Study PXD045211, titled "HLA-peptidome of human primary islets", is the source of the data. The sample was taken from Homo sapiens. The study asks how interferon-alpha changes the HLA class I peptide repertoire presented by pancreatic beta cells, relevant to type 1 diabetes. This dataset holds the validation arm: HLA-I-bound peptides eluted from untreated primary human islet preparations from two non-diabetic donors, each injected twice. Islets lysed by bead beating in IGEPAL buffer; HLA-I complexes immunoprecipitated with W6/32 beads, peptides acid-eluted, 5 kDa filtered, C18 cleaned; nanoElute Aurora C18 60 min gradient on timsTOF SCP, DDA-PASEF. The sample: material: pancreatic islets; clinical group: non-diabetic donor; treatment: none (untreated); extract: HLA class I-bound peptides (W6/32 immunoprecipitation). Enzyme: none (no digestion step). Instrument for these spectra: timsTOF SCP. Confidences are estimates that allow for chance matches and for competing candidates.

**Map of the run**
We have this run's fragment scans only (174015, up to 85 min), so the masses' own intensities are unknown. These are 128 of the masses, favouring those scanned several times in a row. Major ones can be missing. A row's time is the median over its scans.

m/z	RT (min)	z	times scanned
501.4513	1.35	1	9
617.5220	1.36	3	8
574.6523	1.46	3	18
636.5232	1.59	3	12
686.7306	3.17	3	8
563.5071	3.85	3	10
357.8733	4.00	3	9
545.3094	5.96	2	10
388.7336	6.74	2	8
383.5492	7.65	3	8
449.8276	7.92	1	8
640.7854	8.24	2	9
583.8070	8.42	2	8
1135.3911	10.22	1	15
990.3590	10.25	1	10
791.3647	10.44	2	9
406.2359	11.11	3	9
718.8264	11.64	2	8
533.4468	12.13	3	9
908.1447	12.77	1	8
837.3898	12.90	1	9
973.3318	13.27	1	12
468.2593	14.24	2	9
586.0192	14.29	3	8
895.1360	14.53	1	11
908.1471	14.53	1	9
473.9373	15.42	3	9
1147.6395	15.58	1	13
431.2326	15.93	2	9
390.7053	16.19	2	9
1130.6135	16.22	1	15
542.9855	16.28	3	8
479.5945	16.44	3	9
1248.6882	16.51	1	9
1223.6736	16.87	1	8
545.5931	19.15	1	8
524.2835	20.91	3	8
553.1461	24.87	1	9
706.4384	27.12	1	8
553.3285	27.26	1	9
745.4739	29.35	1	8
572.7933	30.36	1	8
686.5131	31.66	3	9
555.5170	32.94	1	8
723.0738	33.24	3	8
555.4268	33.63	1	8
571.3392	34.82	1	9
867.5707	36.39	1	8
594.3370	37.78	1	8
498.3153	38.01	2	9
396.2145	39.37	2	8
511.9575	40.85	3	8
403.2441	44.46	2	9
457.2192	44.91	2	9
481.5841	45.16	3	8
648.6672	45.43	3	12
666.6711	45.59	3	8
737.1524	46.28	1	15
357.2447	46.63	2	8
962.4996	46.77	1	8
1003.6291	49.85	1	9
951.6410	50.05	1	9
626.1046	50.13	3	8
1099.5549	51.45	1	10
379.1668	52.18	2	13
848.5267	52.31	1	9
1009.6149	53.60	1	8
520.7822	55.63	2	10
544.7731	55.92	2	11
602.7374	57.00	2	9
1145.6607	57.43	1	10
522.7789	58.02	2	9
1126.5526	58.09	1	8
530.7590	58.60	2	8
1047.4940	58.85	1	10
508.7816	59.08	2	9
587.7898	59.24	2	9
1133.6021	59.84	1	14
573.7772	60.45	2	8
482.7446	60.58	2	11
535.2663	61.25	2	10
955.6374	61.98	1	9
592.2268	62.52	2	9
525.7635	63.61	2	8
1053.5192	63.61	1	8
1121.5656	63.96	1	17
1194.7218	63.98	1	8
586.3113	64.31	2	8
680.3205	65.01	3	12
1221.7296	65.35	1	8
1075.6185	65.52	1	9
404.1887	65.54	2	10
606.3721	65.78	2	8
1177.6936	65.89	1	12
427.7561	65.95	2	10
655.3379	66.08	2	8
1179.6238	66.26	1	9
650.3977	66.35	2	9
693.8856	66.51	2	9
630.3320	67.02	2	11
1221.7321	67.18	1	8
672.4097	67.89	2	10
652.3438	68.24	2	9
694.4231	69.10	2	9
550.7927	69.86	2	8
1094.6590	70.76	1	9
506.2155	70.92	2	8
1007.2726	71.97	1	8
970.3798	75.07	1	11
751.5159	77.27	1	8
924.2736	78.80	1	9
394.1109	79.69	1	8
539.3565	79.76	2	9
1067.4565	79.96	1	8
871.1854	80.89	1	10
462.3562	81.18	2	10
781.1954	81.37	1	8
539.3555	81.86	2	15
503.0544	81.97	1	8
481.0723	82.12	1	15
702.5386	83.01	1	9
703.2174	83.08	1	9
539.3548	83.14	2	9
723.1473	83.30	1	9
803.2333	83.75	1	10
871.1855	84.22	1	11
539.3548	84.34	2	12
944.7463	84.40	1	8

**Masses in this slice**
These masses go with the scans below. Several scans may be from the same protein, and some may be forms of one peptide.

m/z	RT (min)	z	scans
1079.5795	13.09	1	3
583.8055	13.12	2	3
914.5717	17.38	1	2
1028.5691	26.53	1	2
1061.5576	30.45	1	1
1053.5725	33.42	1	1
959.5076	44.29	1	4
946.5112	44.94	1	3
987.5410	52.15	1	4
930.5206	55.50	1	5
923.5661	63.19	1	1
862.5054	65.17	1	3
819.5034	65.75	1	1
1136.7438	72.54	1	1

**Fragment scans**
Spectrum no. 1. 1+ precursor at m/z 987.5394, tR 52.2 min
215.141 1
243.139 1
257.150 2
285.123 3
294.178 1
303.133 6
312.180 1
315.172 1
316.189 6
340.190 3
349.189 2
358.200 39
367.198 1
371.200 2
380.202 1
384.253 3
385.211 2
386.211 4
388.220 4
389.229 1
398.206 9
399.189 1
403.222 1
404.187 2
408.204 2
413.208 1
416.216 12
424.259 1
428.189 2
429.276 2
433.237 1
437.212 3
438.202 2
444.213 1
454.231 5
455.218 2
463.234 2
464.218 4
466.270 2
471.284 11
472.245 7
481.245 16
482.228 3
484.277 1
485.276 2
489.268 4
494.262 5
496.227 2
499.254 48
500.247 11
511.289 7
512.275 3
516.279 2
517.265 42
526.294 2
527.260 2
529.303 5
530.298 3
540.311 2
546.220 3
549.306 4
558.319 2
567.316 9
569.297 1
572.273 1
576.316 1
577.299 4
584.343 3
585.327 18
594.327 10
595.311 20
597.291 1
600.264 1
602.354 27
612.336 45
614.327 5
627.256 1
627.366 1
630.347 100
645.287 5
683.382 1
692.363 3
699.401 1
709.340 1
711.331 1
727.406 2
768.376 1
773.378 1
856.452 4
Interpretation: TLTSNIPEI - near certain
From: Sodium/potassium-transporting ATPase subunit alpha-1 (ATP1A1, P05023) (or a close relative)
Annotation: 215.141 is b2+, 243.139 is y2-H2O+, 285.123 is internal-TSN-H2O, 303.133 is internal-TSN, 315.172 is internal-SNI, 316.189 is b3+, 340.190 is y3-H2O+, 358.200 is y3+, 385.211 is b4-H2O+, 403.222 is b4+, 416.216 is internal-LTSN, 454.231 is internal-NIPE, 471.284 is y4+, 489.268 is a5+, 499.254 is b5-H2O+, 517.265 is b5+, 567.316 is y5-H2O+, 585.327 is y5+, 602.354 is a6+, 612.336 is b6-H2O+, 630.347 is b6+, 699.401 is a7+, 727.406 is b7+, 856.452 is b8+

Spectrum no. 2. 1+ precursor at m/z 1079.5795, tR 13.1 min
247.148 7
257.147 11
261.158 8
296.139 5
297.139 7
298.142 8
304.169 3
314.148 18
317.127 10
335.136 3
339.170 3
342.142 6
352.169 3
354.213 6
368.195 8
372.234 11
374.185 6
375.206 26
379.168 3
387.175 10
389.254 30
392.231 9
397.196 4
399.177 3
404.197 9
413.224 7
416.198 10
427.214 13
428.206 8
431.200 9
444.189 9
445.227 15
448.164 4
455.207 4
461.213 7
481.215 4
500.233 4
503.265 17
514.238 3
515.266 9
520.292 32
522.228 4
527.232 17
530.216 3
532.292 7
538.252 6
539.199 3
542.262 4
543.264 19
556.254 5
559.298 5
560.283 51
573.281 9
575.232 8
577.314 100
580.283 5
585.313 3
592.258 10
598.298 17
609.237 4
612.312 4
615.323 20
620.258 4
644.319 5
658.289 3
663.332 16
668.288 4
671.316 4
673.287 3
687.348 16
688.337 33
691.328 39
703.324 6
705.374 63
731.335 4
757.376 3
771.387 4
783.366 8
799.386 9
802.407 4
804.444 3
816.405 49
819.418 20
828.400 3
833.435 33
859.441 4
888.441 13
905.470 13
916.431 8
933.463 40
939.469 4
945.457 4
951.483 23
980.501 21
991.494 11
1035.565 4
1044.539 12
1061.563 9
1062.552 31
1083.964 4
Interpretation: VFQQGMKNK - near certain
From: Sodium/potassium-transporting ATPase subunit alpha-1 (ATP1A1, P05023) (or a close relative)
Annotation: 247.148 is b2+, 261.158 is y2+, 314.148 is internal-QQG, 317.127 is internal-QGM, 374.185 is internal-MKN, 375.206 is b3+, 389.254 is y3+, 404.197 is internal-FQQ, 445.227 is internal-QGMK, 461.213 is internal-FQQG, 503.265 is b4+, 520.292 is y4+, 532.292 is a5+, 543.264 is b5-NH3+, 560.283 is b5+, 577.314 is y5+, 663.332 is a6+, 688.337 is y6-NH3+, 691.328 is b6+, 705.374 is y6+, 802.407 is b7-NH3+, 816.405 is y7-NH3+, 819.418 is b7+, 833.435 is y7+, 905.470 is a8+, 916.431 is b8-NH3+, 933.463 is b8+, 980.501 is y8+, 1061.563 is precursor-H2O+, 1062.552 is precursor-NH3+

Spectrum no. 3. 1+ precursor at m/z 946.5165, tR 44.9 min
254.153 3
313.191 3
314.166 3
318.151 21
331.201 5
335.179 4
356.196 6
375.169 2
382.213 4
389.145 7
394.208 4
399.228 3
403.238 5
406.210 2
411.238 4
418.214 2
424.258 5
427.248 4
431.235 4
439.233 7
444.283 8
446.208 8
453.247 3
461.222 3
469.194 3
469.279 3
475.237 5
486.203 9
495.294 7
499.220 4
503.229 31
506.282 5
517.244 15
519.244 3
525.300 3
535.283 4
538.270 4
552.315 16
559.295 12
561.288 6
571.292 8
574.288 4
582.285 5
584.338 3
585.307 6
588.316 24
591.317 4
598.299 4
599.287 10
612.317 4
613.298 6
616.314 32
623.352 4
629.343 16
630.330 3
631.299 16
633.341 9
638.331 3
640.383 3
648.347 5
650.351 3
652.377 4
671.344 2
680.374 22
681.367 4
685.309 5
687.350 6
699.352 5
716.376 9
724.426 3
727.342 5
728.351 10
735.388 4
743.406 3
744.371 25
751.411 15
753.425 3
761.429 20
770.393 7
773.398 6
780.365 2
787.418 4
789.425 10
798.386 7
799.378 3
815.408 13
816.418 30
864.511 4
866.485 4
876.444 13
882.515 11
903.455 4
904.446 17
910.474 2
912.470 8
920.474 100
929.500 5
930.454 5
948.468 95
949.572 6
Interpretation: GQIGM[Oxidation]IQAL - near certain
From: Sodium/potassium-transporting ATPase subunit alpha-1 (ATP1A1, P05023) (or a close relative)
Annotation: 313.191 is y3-H2O+, 318.151 is internal-IGM[Oxidation], 331.201 is y3+, 356.196 is b4+, 427.248 is y4-NH3+, 431.235 is internal-IGM[Oxidation]I, 439.233 is b5-CH4SO+, 444.283 is y4+, 446.208 is internal-QIGM[Oxidation], 475.237 is a5+, 486.203 is b5-NH3+, 503.229 is b5+, 552.315 is b6-CH4SO+, 574.288 is y5-NH3+, 584.338 is y6-CH4SO+, 588.316 is a6+, 591.317 is y5+, 598.299 is b6-H2O+, 599.287 is b6-NH3+, 616.314 is b6+, 648.347 is y6+, 680.374 is b7-CH4SO+, 681.367 is b7-CH4SO+ M+1, 716.376 is a7+, 727.342 is b7-NH3+, 744.371 is b7+, 751.411 is b8-CH4SO+, 761.429 is y7+, 787.418 is a8+, 798.386 is b8-NH3+, 799.378 is b8-NH3+ M+1, 815.408 is b8+, 882.515 is precursor-CH4SO+

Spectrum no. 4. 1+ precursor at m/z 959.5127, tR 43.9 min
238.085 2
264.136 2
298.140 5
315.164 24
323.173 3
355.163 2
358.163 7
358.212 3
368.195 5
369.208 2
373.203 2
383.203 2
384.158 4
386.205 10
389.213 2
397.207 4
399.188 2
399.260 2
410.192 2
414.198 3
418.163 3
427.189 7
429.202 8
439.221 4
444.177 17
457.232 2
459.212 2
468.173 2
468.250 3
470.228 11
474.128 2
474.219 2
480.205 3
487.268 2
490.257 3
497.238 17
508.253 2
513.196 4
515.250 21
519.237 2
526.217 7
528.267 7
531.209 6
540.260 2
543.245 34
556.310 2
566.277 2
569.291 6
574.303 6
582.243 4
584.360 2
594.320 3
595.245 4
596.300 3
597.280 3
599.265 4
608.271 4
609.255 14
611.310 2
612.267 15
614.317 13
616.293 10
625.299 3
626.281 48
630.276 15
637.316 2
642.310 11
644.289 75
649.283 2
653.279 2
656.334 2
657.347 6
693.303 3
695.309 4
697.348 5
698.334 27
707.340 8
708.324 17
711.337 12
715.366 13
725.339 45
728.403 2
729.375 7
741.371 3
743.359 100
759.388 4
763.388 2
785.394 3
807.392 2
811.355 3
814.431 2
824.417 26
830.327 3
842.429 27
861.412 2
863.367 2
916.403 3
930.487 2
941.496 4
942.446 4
Interpretation: SINAEEVVV - near certain
From: Sodium/potassium-transporting ATPase subunit alpha-1 (ATP1A1, P05023)
Annotation: 315.164 is b3+, 358.163 is internal-EEV, 358.212 is a4+, 368.195 is b4-H2O+, 386.205 is b4+, 429.202 is internal-AEEV, 444.177 is internal-NAEE, 457.232 is internal-EEVV, 497.238 is b5-H2O+, 515.250 is b5+, 574.303 is y5+, 616.293 is a6+, 626.281 is b6-H2O+, 644.289 is b6+, 715.366 is a7+, 725.339 is b7-H2O+, 741.371 is y7-H2O+, 743.359 is b7+, 759.388 is y7+, 814.431 is a8+, 824.417 is b8-H2O+, 842.429 is b8+, 941.496 is precursor-H2O+

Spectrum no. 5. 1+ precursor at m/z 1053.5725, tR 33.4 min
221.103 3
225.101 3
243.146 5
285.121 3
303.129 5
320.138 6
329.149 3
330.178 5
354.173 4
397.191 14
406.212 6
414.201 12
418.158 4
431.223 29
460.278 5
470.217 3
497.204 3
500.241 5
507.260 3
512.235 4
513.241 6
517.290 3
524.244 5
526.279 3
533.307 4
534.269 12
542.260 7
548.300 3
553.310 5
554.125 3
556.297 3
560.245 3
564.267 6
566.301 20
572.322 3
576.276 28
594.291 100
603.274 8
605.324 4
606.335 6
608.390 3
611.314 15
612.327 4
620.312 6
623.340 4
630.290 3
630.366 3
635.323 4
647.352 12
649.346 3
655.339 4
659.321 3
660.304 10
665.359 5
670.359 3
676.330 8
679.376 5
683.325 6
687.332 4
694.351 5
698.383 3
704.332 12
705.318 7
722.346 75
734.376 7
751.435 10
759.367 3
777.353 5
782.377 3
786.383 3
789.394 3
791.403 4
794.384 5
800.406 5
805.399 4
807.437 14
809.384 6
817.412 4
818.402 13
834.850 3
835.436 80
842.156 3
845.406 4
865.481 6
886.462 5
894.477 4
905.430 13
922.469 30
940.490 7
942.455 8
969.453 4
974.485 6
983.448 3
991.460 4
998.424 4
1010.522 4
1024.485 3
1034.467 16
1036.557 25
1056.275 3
Interpretation: STNKYQLSI - near certain
From: Sodium/potassium-transporting ATPase subunit alpha-1 (ATP1A1, P05023) (or a close relative)
Annotation: 243.146 is internal-NK, 303.129 is b3+, 406.212 is internal-NKY, 414.201 is b4-NH3+, 431.223 is b4+, 460.278 is y4+, 507.260 is internal-TNKY, 533.307 is internal-KYQL, 534.269 is internal-NKYQ, 566.301 is a5+, 576.276 is b5-H2O+, 594.291 is b5+, 605.324 is y5-H2O+, 623.340 is y5+, 694.351 is a6+, 704.332 is b6-H2O+, 705.318 is b6-NH3+, 722.346 is b6+, 751.435 is y6+, 807.437 is a7+, 817.412 is b7-H2O+, 818.402 is b7-NH3+, 835.436 is b7+, 865.481 is y7+, 894.477 is a8+, 905.430 is b8-NH3+, 922.469 is b8+

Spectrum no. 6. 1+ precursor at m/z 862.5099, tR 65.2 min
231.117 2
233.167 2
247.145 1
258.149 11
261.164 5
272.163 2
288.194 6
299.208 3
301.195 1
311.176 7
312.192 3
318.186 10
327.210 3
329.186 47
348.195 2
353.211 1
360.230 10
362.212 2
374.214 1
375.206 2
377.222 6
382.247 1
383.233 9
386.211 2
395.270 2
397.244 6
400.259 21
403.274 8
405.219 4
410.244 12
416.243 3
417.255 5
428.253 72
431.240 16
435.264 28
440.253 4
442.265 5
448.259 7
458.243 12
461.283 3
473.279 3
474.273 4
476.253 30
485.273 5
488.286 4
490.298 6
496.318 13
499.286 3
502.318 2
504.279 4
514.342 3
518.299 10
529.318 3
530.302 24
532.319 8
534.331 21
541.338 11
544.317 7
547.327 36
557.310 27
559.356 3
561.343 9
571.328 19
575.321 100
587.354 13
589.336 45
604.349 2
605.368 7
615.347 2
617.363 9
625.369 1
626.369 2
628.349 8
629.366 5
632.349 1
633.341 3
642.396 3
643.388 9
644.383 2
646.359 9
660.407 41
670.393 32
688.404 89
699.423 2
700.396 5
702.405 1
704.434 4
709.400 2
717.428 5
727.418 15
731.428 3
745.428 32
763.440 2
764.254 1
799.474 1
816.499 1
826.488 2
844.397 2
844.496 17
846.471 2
Interpretation: TGVAVFLGV - near certain
From: Sodium/potassium-transporting ATPase subunit alpha-1 (ATP1A1, P05023) (or a close relative)
Annotation: 233.167 is internal-FL-CO, 247.145 is internal-VF, 258.149 is b3+, 261.164 is internal-FL, 288.194 is y3+, 311.176 is b4-H2O+, 318.186 is internal-AVF, 327.210 is internal-GVAV, 329.186 is b4+, 360.230 is internal-VFL, 400.259 is a5+, 410.244 is b5-H2O+, 417.255 is y4-H2O+, 428.253 is b5+, 435.264 is y4+, 534.331 is y5+, 547.327 is a6+, 557.310 is b6-H2O+, 575.321 is b6+, 605.368 is y6+, 660.407 is a7+, 670.393 is b7-H2O+, 688.404 is b7+, 704.434 is y7+, 717.428 is a8+, 727.418 is b8-H2O+, 745.428 is b8+, 844.496 is precursor-H2O+

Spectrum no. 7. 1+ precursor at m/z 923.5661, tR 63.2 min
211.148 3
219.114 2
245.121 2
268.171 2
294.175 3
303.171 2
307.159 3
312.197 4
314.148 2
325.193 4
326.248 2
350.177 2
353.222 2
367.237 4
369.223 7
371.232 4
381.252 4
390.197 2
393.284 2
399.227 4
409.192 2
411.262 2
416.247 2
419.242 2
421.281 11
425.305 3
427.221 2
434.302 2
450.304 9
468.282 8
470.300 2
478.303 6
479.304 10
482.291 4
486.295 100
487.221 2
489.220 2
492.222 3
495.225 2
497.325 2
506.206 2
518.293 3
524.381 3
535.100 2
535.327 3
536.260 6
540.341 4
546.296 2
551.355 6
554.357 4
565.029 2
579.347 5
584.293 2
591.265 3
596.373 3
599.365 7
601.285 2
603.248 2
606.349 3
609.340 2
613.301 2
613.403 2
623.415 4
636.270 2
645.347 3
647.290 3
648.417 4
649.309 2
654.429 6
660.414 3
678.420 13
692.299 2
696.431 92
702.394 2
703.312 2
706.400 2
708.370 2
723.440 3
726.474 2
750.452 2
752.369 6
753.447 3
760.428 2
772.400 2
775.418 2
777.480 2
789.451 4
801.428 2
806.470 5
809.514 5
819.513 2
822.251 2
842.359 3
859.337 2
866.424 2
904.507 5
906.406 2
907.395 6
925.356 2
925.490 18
Interpretation: NIPLPLGTV - near certain
From: Sodium/potassium-transporting ATPase subunit alpha-1 (ATP1A1, P05023) (or a close relative)
Annotation: 211.148 is internal-IP, 268.171 is internal-PLG, 325.193 is b3+, 371.232 is y4-H2O+, 381.252 is internal-LPLG, 421.281 is internal-IPLP, 468.282 is y5-H2O+, 478.303 is internal-PLPLG, 486.295 is y5+, 518.293 is b5-NH3+, 535.327 is b5+, 579.347 is internal-PLPLGT, 599.365 is y6+, 648.417 is b6+, 678.420 is y7-H2O+, 696.431 is y7+, 789.451 is b8-NH3+, 806.470 is b8+, 809.514 is y8+

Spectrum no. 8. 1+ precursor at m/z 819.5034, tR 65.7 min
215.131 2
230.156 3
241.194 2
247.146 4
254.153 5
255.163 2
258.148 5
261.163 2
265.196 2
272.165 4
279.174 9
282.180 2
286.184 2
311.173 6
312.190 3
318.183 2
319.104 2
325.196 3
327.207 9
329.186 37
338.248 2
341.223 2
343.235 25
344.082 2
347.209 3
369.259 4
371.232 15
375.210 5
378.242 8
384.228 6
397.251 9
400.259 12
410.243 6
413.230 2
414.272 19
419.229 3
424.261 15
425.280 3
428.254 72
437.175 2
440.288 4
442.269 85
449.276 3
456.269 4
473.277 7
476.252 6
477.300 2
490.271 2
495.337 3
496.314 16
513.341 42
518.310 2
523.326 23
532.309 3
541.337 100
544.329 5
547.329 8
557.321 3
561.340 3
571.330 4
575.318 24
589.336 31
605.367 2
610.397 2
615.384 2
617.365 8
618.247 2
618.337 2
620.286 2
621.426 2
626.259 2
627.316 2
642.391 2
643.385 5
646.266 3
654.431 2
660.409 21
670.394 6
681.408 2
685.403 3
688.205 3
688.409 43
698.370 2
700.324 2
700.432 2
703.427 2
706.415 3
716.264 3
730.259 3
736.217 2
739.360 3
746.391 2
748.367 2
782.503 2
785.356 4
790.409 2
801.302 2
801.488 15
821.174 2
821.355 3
Interpretation: ITGVAVFL - near certain
From: Sodium/potassium-transporting ATPase subunit alpha-1 (ATP1A1, P05023) (or a close relative)
Annotation: 258.148 is internal-TGV, 261.163 is y2-H2O+, 272.165 is b3+, 279.174 is y2+, 318.183 is internal-AVF, 327.207 is internal-GVAV, 329.186 is internal-TGVA, 343.235 is a4+, 371.232 is b4+, 378.242 is y3+, 414.272 is a5+, 424.261 is b5-H2O+, 442.269 is b5+, 449.276 is y4+, 513.341 is a6+, 523.326 is b6-H2O+, 541.337 is b6+, 605.367 is y6+, 660.409 is a7+, 670.394 is b7-H2O+, 688.409 is b7+, 706.415 is y7+, 801.488 is precursor-H2O+

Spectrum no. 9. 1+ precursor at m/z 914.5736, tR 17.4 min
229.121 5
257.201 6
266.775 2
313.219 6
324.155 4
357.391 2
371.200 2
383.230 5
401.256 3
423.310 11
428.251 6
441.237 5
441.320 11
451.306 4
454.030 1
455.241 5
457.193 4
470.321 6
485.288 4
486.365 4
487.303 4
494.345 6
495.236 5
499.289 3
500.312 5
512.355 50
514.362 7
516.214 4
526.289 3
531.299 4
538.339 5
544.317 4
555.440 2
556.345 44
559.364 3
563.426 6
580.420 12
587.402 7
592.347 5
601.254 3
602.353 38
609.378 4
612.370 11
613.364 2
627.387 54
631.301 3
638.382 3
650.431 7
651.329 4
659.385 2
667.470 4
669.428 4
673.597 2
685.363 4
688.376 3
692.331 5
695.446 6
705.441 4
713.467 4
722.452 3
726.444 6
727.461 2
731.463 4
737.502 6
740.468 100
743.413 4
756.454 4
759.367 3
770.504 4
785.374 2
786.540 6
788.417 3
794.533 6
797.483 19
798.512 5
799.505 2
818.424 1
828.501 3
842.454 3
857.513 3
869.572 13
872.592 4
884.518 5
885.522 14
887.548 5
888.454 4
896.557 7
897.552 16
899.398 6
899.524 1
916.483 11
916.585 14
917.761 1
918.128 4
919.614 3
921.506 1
Interpretation: ALKKADIGV - near certain
From: Sodium/potassium-transporting ATPase subunit alpha-1 (ATP1A1, P05023) (or a close relative)
Annotation: 229.121 is internal-DI, 257.201 is internal-KK, 313.219 is b3+, 423.310 is b4-H2O+, 428.251 is internal-KADI, 441.320 is b4+, 494.345 is b5-H2O+, 512.355 is b5+, 602.353 is y6+, 609.378 is b6-H2O+, 627.387 is b6+, 722.452 is b7-H2O+, 740.468 is b7+, 797.483 is b8+, 896.557 is precursor-H2O+, 897.552 is precursor-NH3+

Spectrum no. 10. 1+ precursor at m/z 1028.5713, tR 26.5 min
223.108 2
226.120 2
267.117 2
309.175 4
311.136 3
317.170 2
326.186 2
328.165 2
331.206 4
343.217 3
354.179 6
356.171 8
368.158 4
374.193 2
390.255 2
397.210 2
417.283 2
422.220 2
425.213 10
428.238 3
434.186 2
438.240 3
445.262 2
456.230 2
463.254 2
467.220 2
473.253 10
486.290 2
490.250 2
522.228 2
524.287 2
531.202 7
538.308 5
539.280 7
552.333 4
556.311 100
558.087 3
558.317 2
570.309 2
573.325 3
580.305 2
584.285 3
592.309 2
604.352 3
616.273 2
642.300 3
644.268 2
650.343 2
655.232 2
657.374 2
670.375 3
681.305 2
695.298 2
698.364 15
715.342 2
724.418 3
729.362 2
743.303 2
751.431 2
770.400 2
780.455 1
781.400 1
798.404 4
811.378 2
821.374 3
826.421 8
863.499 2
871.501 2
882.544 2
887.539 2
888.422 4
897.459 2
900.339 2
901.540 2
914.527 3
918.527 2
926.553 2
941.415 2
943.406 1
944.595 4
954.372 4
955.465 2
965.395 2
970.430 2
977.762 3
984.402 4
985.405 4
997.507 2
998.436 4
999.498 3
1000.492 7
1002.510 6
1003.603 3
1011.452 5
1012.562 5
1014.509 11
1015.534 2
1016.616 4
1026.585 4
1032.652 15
Interpretation: KNMVPQQAL - near certain
From: Sodium/potassium-transporting ATPase subunit alpha-1 (ATP1A1, P05023) (or a close relative)
Annotation: 328.165 is internal-MVP, 354.179 is internal-PQQ, 374.193 is b3+, 425.213 is internal-PQQA, 445.262 is a4+, 456.230 is b4-NH3+, 473.253 is b4+, 539.280 is y5-NH3+, 556.311 is y5+, 570.309 is b5+, 670.375 is a6+, 698.364 is b6+, 826.421 is b7+, 897.459 is b8+

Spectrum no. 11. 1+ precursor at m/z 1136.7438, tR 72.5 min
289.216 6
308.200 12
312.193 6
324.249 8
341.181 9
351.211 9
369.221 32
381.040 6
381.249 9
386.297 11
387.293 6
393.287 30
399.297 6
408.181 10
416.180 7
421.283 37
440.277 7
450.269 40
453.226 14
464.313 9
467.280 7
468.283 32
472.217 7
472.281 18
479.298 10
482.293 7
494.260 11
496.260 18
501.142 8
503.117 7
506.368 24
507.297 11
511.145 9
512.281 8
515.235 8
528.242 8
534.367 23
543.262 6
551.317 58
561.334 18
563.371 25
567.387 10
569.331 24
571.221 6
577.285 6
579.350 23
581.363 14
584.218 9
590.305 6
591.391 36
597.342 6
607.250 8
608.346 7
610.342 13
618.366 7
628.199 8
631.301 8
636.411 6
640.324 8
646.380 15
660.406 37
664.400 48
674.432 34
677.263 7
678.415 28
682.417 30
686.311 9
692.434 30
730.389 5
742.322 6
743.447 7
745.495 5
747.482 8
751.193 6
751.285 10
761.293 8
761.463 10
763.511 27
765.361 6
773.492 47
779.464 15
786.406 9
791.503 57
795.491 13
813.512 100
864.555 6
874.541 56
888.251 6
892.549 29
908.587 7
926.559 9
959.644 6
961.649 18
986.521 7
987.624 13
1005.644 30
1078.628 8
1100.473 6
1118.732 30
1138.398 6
Interpretation: IPLPLGTVTIL - near certain
From: Sodium/potassium-transporting ATPase subunit alpha-1 (ATP1A1, P05023) (or a close relative)
Annotation: 308.200 is internal-PLP, 369.221 is internal-PLGT, 381.249 is internal-LPLG, 393.287 is a4+, 421.283 is b4+, 468.283 is internal-PLGTV, 506.368 is a5+, 534.367 is b5+, 569.331 is internal-PLGTVT, 579.350 is internal-PLPLGT, 591.391 is b6+, 674.432 is b7-H2O+, 692.434 is b7+, 763.511 is a8+, 773.492 is b8-H2O+, 791.503 is b8+, 795.491 is y8-H2O+, 813.512 is y8+, 864.555 is a9+, 874.541 is b9-H2O+, 892.549 is b9+, 908.587 is y9-H2O+, 987.624 is b10-H2O+, 1005.644 is b10+, 1118.732 is precursor-H2O+

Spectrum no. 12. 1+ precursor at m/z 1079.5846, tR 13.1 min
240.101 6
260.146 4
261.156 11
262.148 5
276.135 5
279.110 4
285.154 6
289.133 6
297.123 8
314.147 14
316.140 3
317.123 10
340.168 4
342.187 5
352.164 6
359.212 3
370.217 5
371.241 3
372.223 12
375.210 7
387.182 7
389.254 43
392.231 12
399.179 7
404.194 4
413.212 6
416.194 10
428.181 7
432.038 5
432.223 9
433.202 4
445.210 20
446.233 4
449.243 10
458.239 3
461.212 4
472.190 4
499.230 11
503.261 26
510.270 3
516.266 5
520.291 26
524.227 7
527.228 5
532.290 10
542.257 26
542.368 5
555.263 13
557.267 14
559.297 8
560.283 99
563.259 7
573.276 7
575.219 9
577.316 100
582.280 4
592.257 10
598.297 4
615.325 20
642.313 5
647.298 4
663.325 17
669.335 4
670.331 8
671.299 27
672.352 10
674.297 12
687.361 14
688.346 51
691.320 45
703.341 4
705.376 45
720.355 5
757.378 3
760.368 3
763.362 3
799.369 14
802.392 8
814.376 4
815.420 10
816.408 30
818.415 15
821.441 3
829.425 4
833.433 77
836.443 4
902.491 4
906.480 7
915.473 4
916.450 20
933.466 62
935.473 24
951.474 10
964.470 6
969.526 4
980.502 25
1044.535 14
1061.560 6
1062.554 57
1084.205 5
The same precursor as scan 2 and at about the same time. Recurring here: that scan's b8+, y2+, y3+, y4+, y5+, y6+, y7+ and y8+.
Interpretation: VFQQGMKNK - near certain
From: Sodium/potassium-transporting ATPase subunit alpha-1 (ATP1A1, P05023) (or a close relative)
Annotation: 260.146 is internal-MK, 261.156 is y2+, 276.135 is internal-FQ, 314.147 is internal-QQG, 371.241 is y3-H2O+, 375.210 is b3+, 389.254 is y3+, 404.194 is internal-FQQ, 461.212 is internal-FQQG, 503.261 is b4+, 520.291 is y4+, 532.290 is a5+, 560.283 is b5+, 577.316 is y5+, 663.325 is a6+, 674.297 is b6-NH3+, 688.346 is y6-NH3+, 691.320 is b6+, 705.376 is y6+, 802.392 is b7-NH3+, 816.408 is y7-NH3+, 833.433 is y7+, 916.450 is b8-NH3+, 933.466 is b8+, 980.502 is y8+, 1061.560 is precursor-H2O+, 1062.554 is precursor-NH3+

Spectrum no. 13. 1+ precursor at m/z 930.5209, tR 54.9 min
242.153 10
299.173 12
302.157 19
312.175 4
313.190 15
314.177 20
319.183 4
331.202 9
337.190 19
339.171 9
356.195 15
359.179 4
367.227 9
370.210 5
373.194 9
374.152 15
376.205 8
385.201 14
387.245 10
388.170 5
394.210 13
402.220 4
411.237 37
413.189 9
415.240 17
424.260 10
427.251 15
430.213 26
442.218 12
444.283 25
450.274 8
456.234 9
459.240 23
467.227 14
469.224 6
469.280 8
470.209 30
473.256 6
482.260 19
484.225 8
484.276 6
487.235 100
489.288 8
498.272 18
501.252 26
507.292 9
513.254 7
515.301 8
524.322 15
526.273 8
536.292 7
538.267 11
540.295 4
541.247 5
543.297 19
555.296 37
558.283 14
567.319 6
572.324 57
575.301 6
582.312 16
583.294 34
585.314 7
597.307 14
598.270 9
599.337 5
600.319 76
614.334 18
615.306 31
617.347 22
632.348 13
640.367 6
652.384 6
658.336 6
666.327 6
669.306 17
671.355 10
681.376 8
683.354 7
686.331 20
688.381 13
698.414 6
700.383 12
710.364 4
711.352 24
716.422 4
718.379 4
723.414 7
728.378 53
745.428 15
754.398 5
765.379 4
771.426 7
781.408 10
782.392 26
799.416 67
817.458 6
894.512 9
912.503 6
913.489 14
Compared with scan 3, the neutral mass is about 16.00 Da lighter. Shared peaks include that scan's b4+, y3+ and y4+. Moved by the same mass: that scan's b5+ to 487.235, b6+ to 600.319, b7+ to 728.378, b8+ to 799.416, y6+ to 632.348.
Interpretation: GQIGMIQAL - near certain
From: Sodium/potassium-transporting ATPase subunit alpha-1 (ATP1A1, P05023) (or a close relative)
Annotation: 242.153 is internal-QI, 299.173 is b3+, 302.157 is internal-IGM, 313.190 is y3-H2O+, 331.202 is y3+, 339.171 is b4-NH3+, 356.195 is b4+, 373.194 is internal-MIQ, 415.240 is internal-IGMI, 427.251 is y4-NH3+, 430.213 is internal-QIGM, 444.283 is y4+, 459.240 is a5+, 469.224 is b5-H2O+, 470.209 is b5-NH3+, 487.235 is b5+, 572.324 is a6+, 582.312 is b6-H2O+, 583.294 is b6-NH3+, 600.319 is b6+, 632.348 is y6+, 700.383 is a7+, 710.364 is b7-H2O+, 711.352 is b7-NH3+, 728.378 is b7+, 745.428 is y7+, 771.426 is a8+, 781.408 is b8-H2O+, 782.392 is b8-NH3+, 799.416 is b8+, 912.503 is precursor-H2O+, 913.489 is precursor-NH3+

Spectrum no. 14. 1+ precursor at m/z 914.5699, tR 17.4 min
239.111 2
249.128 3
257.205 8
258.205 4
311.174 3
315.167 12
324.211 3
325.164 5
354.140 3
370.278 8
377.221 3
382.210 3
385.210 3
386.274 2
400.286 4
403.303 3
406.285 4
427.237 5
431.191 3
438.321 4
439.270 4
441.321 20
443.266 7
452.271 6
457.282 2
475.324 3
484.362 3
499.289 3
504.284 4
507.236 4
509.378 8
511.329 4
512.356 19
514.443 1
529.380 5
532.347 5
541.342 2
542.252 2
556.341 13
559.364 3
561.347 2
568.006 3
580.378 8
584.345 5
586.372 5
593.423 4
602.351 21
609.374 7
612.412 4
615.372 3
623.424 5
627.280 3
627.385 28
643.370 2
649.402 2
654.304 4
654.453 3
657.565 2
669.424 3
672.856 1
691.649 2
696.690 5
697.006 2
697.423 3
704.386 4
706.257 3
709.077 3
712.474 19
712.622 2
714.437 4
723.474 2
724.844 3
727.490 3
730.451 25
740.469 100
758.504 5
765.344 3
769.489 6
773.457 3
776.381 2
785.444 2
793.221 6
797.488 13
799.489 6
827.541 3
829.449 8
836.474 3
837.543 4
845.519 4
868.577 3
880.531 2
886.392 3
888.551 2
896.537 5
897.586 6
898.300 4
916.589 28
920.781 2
The same precursor as scan 9 and at about the same time. Shared peaks include scan 9's b4+, b5+, b6+, b7+, b8+ and y6+.
Interpretation: ALKKADIGV - near certain
From: Sodium/potassium-transporting ATPase subunit alpha-1 (ATP1A1, P05023) (or a close relative)
Annotation: 315.167 is internal-KAD, 370.278 is internal-LKK, 385.210 is y4-H2O+, 441.321 is b4+, 443.266 is internal-KKAD, 484.362 is a5+, 512.356 is b5+, 584.345 is y6-H2O+, 602.351 is y6+, 609.374 is b6-H2O+, 627.385 is b6+, 712.474 is a7+, 730.451 is y7+, 740.469 is b7+, 769.489 is a8+, 797.488 is b8+

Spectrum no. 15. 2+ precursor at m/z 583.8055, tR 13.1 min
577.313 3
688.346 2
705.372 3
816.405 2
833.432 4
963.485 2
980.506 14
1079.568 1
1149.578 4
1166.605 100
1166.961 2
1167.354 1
Compared with scan 12, the neutral mass is about 87.02 Da heavier. Recurring here: that scan's y5+, y6+, y7+ and y8+.
Interpretation: SVFQQGMKNK - near certain
From: Sodium/potassium-transporting ATPase subunit alpha-1 (ATP1A1, P05023) (or a close relative)
Annotation: 577.313 is y5+, 688.346 is y6-NH3+, 705.372 is y6+, 816.405 is y7-NH3+, 833.432 is y7+, 980.506 is y8+, 1079.568 is y9+, 1166.605 is precursor+

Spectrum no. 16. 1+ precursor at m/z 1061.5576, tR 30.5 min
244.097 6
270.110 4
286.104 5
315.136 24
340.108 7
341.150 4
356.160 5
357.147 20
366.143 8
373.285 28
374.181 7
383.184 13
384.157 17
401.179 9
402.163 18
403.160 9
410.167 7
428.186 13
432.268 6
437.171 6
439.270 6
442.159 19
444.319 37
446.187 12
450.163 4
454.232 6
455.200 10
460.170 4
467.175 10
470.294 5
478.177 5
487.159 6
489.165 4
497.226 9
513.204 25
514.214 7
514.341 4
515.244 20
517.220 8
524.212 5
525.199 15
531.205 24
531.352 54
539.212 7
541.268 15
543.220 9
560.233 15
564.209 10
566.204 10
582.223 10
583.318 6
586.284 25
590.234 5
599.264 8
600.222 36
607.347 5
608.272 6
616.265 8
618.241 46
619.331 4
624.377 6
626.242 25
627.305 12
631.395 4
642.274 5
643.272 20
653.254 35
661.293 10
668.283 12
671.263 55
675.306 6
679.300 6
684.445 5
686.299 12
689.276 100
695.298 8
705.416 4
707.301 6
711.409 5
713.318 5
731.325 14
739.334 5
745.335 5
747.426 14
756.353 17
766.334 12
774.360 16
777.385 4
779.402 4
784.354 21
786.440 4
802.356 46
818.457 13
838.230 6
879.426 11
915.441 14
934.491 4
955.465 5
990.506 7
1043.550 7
Interpretation: AGDASESALLK - near certain
From: Sodium/potassium-transporting ATPase subunit alpha-1 (ATP1A1, P05023) (or a close relative)
Annotation: 244.097 is b3+, 315.136 is b4+, 373.285 is y3+, 384.157 is b5-H2O+, 402.163 is b5+, 403.160 is b5+ M+1, 444.319 is y4+, 513.204 is b6-H2O+, 514.214 is b6-H2O+ M+1, 531.205 is b6+, 531.352 is y5+, 590.234 is a7+, 600.222 is b7-H2O+, 618.241 is b7+, 671.263 is b8-H2O+, 689.276 is b8+, 747.426 is y7+, 774.360 is a9+, 784.354 is b9-H2O+, 802.356 is b9+, 818.457 is y8+, 915.441 is b10+, 990.506 is y10+, 1043.550 is precursor-H2O+

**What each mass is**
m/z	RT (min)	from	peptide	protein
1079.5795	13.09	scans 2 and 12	VFQQGMKNK	ATP1A1 (or a close relative)
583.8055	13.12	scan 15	SVFQQGMKNK	ATP1A1 (or a close relative)
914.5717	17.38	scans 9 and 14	ALKKADIGV	ATP1A1 (or a close relative)
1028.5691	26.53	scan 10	KNMVPQQAL	ATP1A1 (or a close relative)
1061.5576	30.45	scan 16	AGDASESALLK	ATP1A1 (or a close relative)
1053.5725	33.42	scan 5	STNKYQLSI	ATP1A1 (or a close relative)
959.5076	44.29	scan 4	SINAEEVVV	ATP1A1
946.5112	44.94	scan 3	GQIGM[Oxidation]IQAL	ATP1A1 (or a close relative)
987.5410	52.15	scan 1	TLTSNIPEI	ATP1A1 (or a close relative)
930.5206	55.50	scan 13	GQIGMIQAL	ATP1A1 (or a close relative)
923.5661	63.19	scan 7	NIPLPLGTV	ATP1A1 (or a close relative)
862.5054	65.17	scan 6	TGVAVFLGV	ATP1A1 (or a close relative)
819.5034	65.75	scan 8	ITGVAVFL	ATP1A1 (or a close relative)
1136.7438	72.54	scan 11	IPLPLGTVTIL	ATP1A1 (or a close relative)

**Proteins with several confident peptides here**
- Scans 1, 2, 3, 4, 5, 6, 7, 8, 9, 10, 11, 12, 13, 14, 15 and 16: 13 peptides of Sodium/potassium-transporting ATPase subunit alpha-1 (ATP1A1, P05023). These scans cover residues 162-170, 179-187, 295-304, 448-458, 484-492, 724-732, 779-787, 797-808, 855-863 and 943-952 of its 1023 residues. 12 of the peptides could also come from a close relative.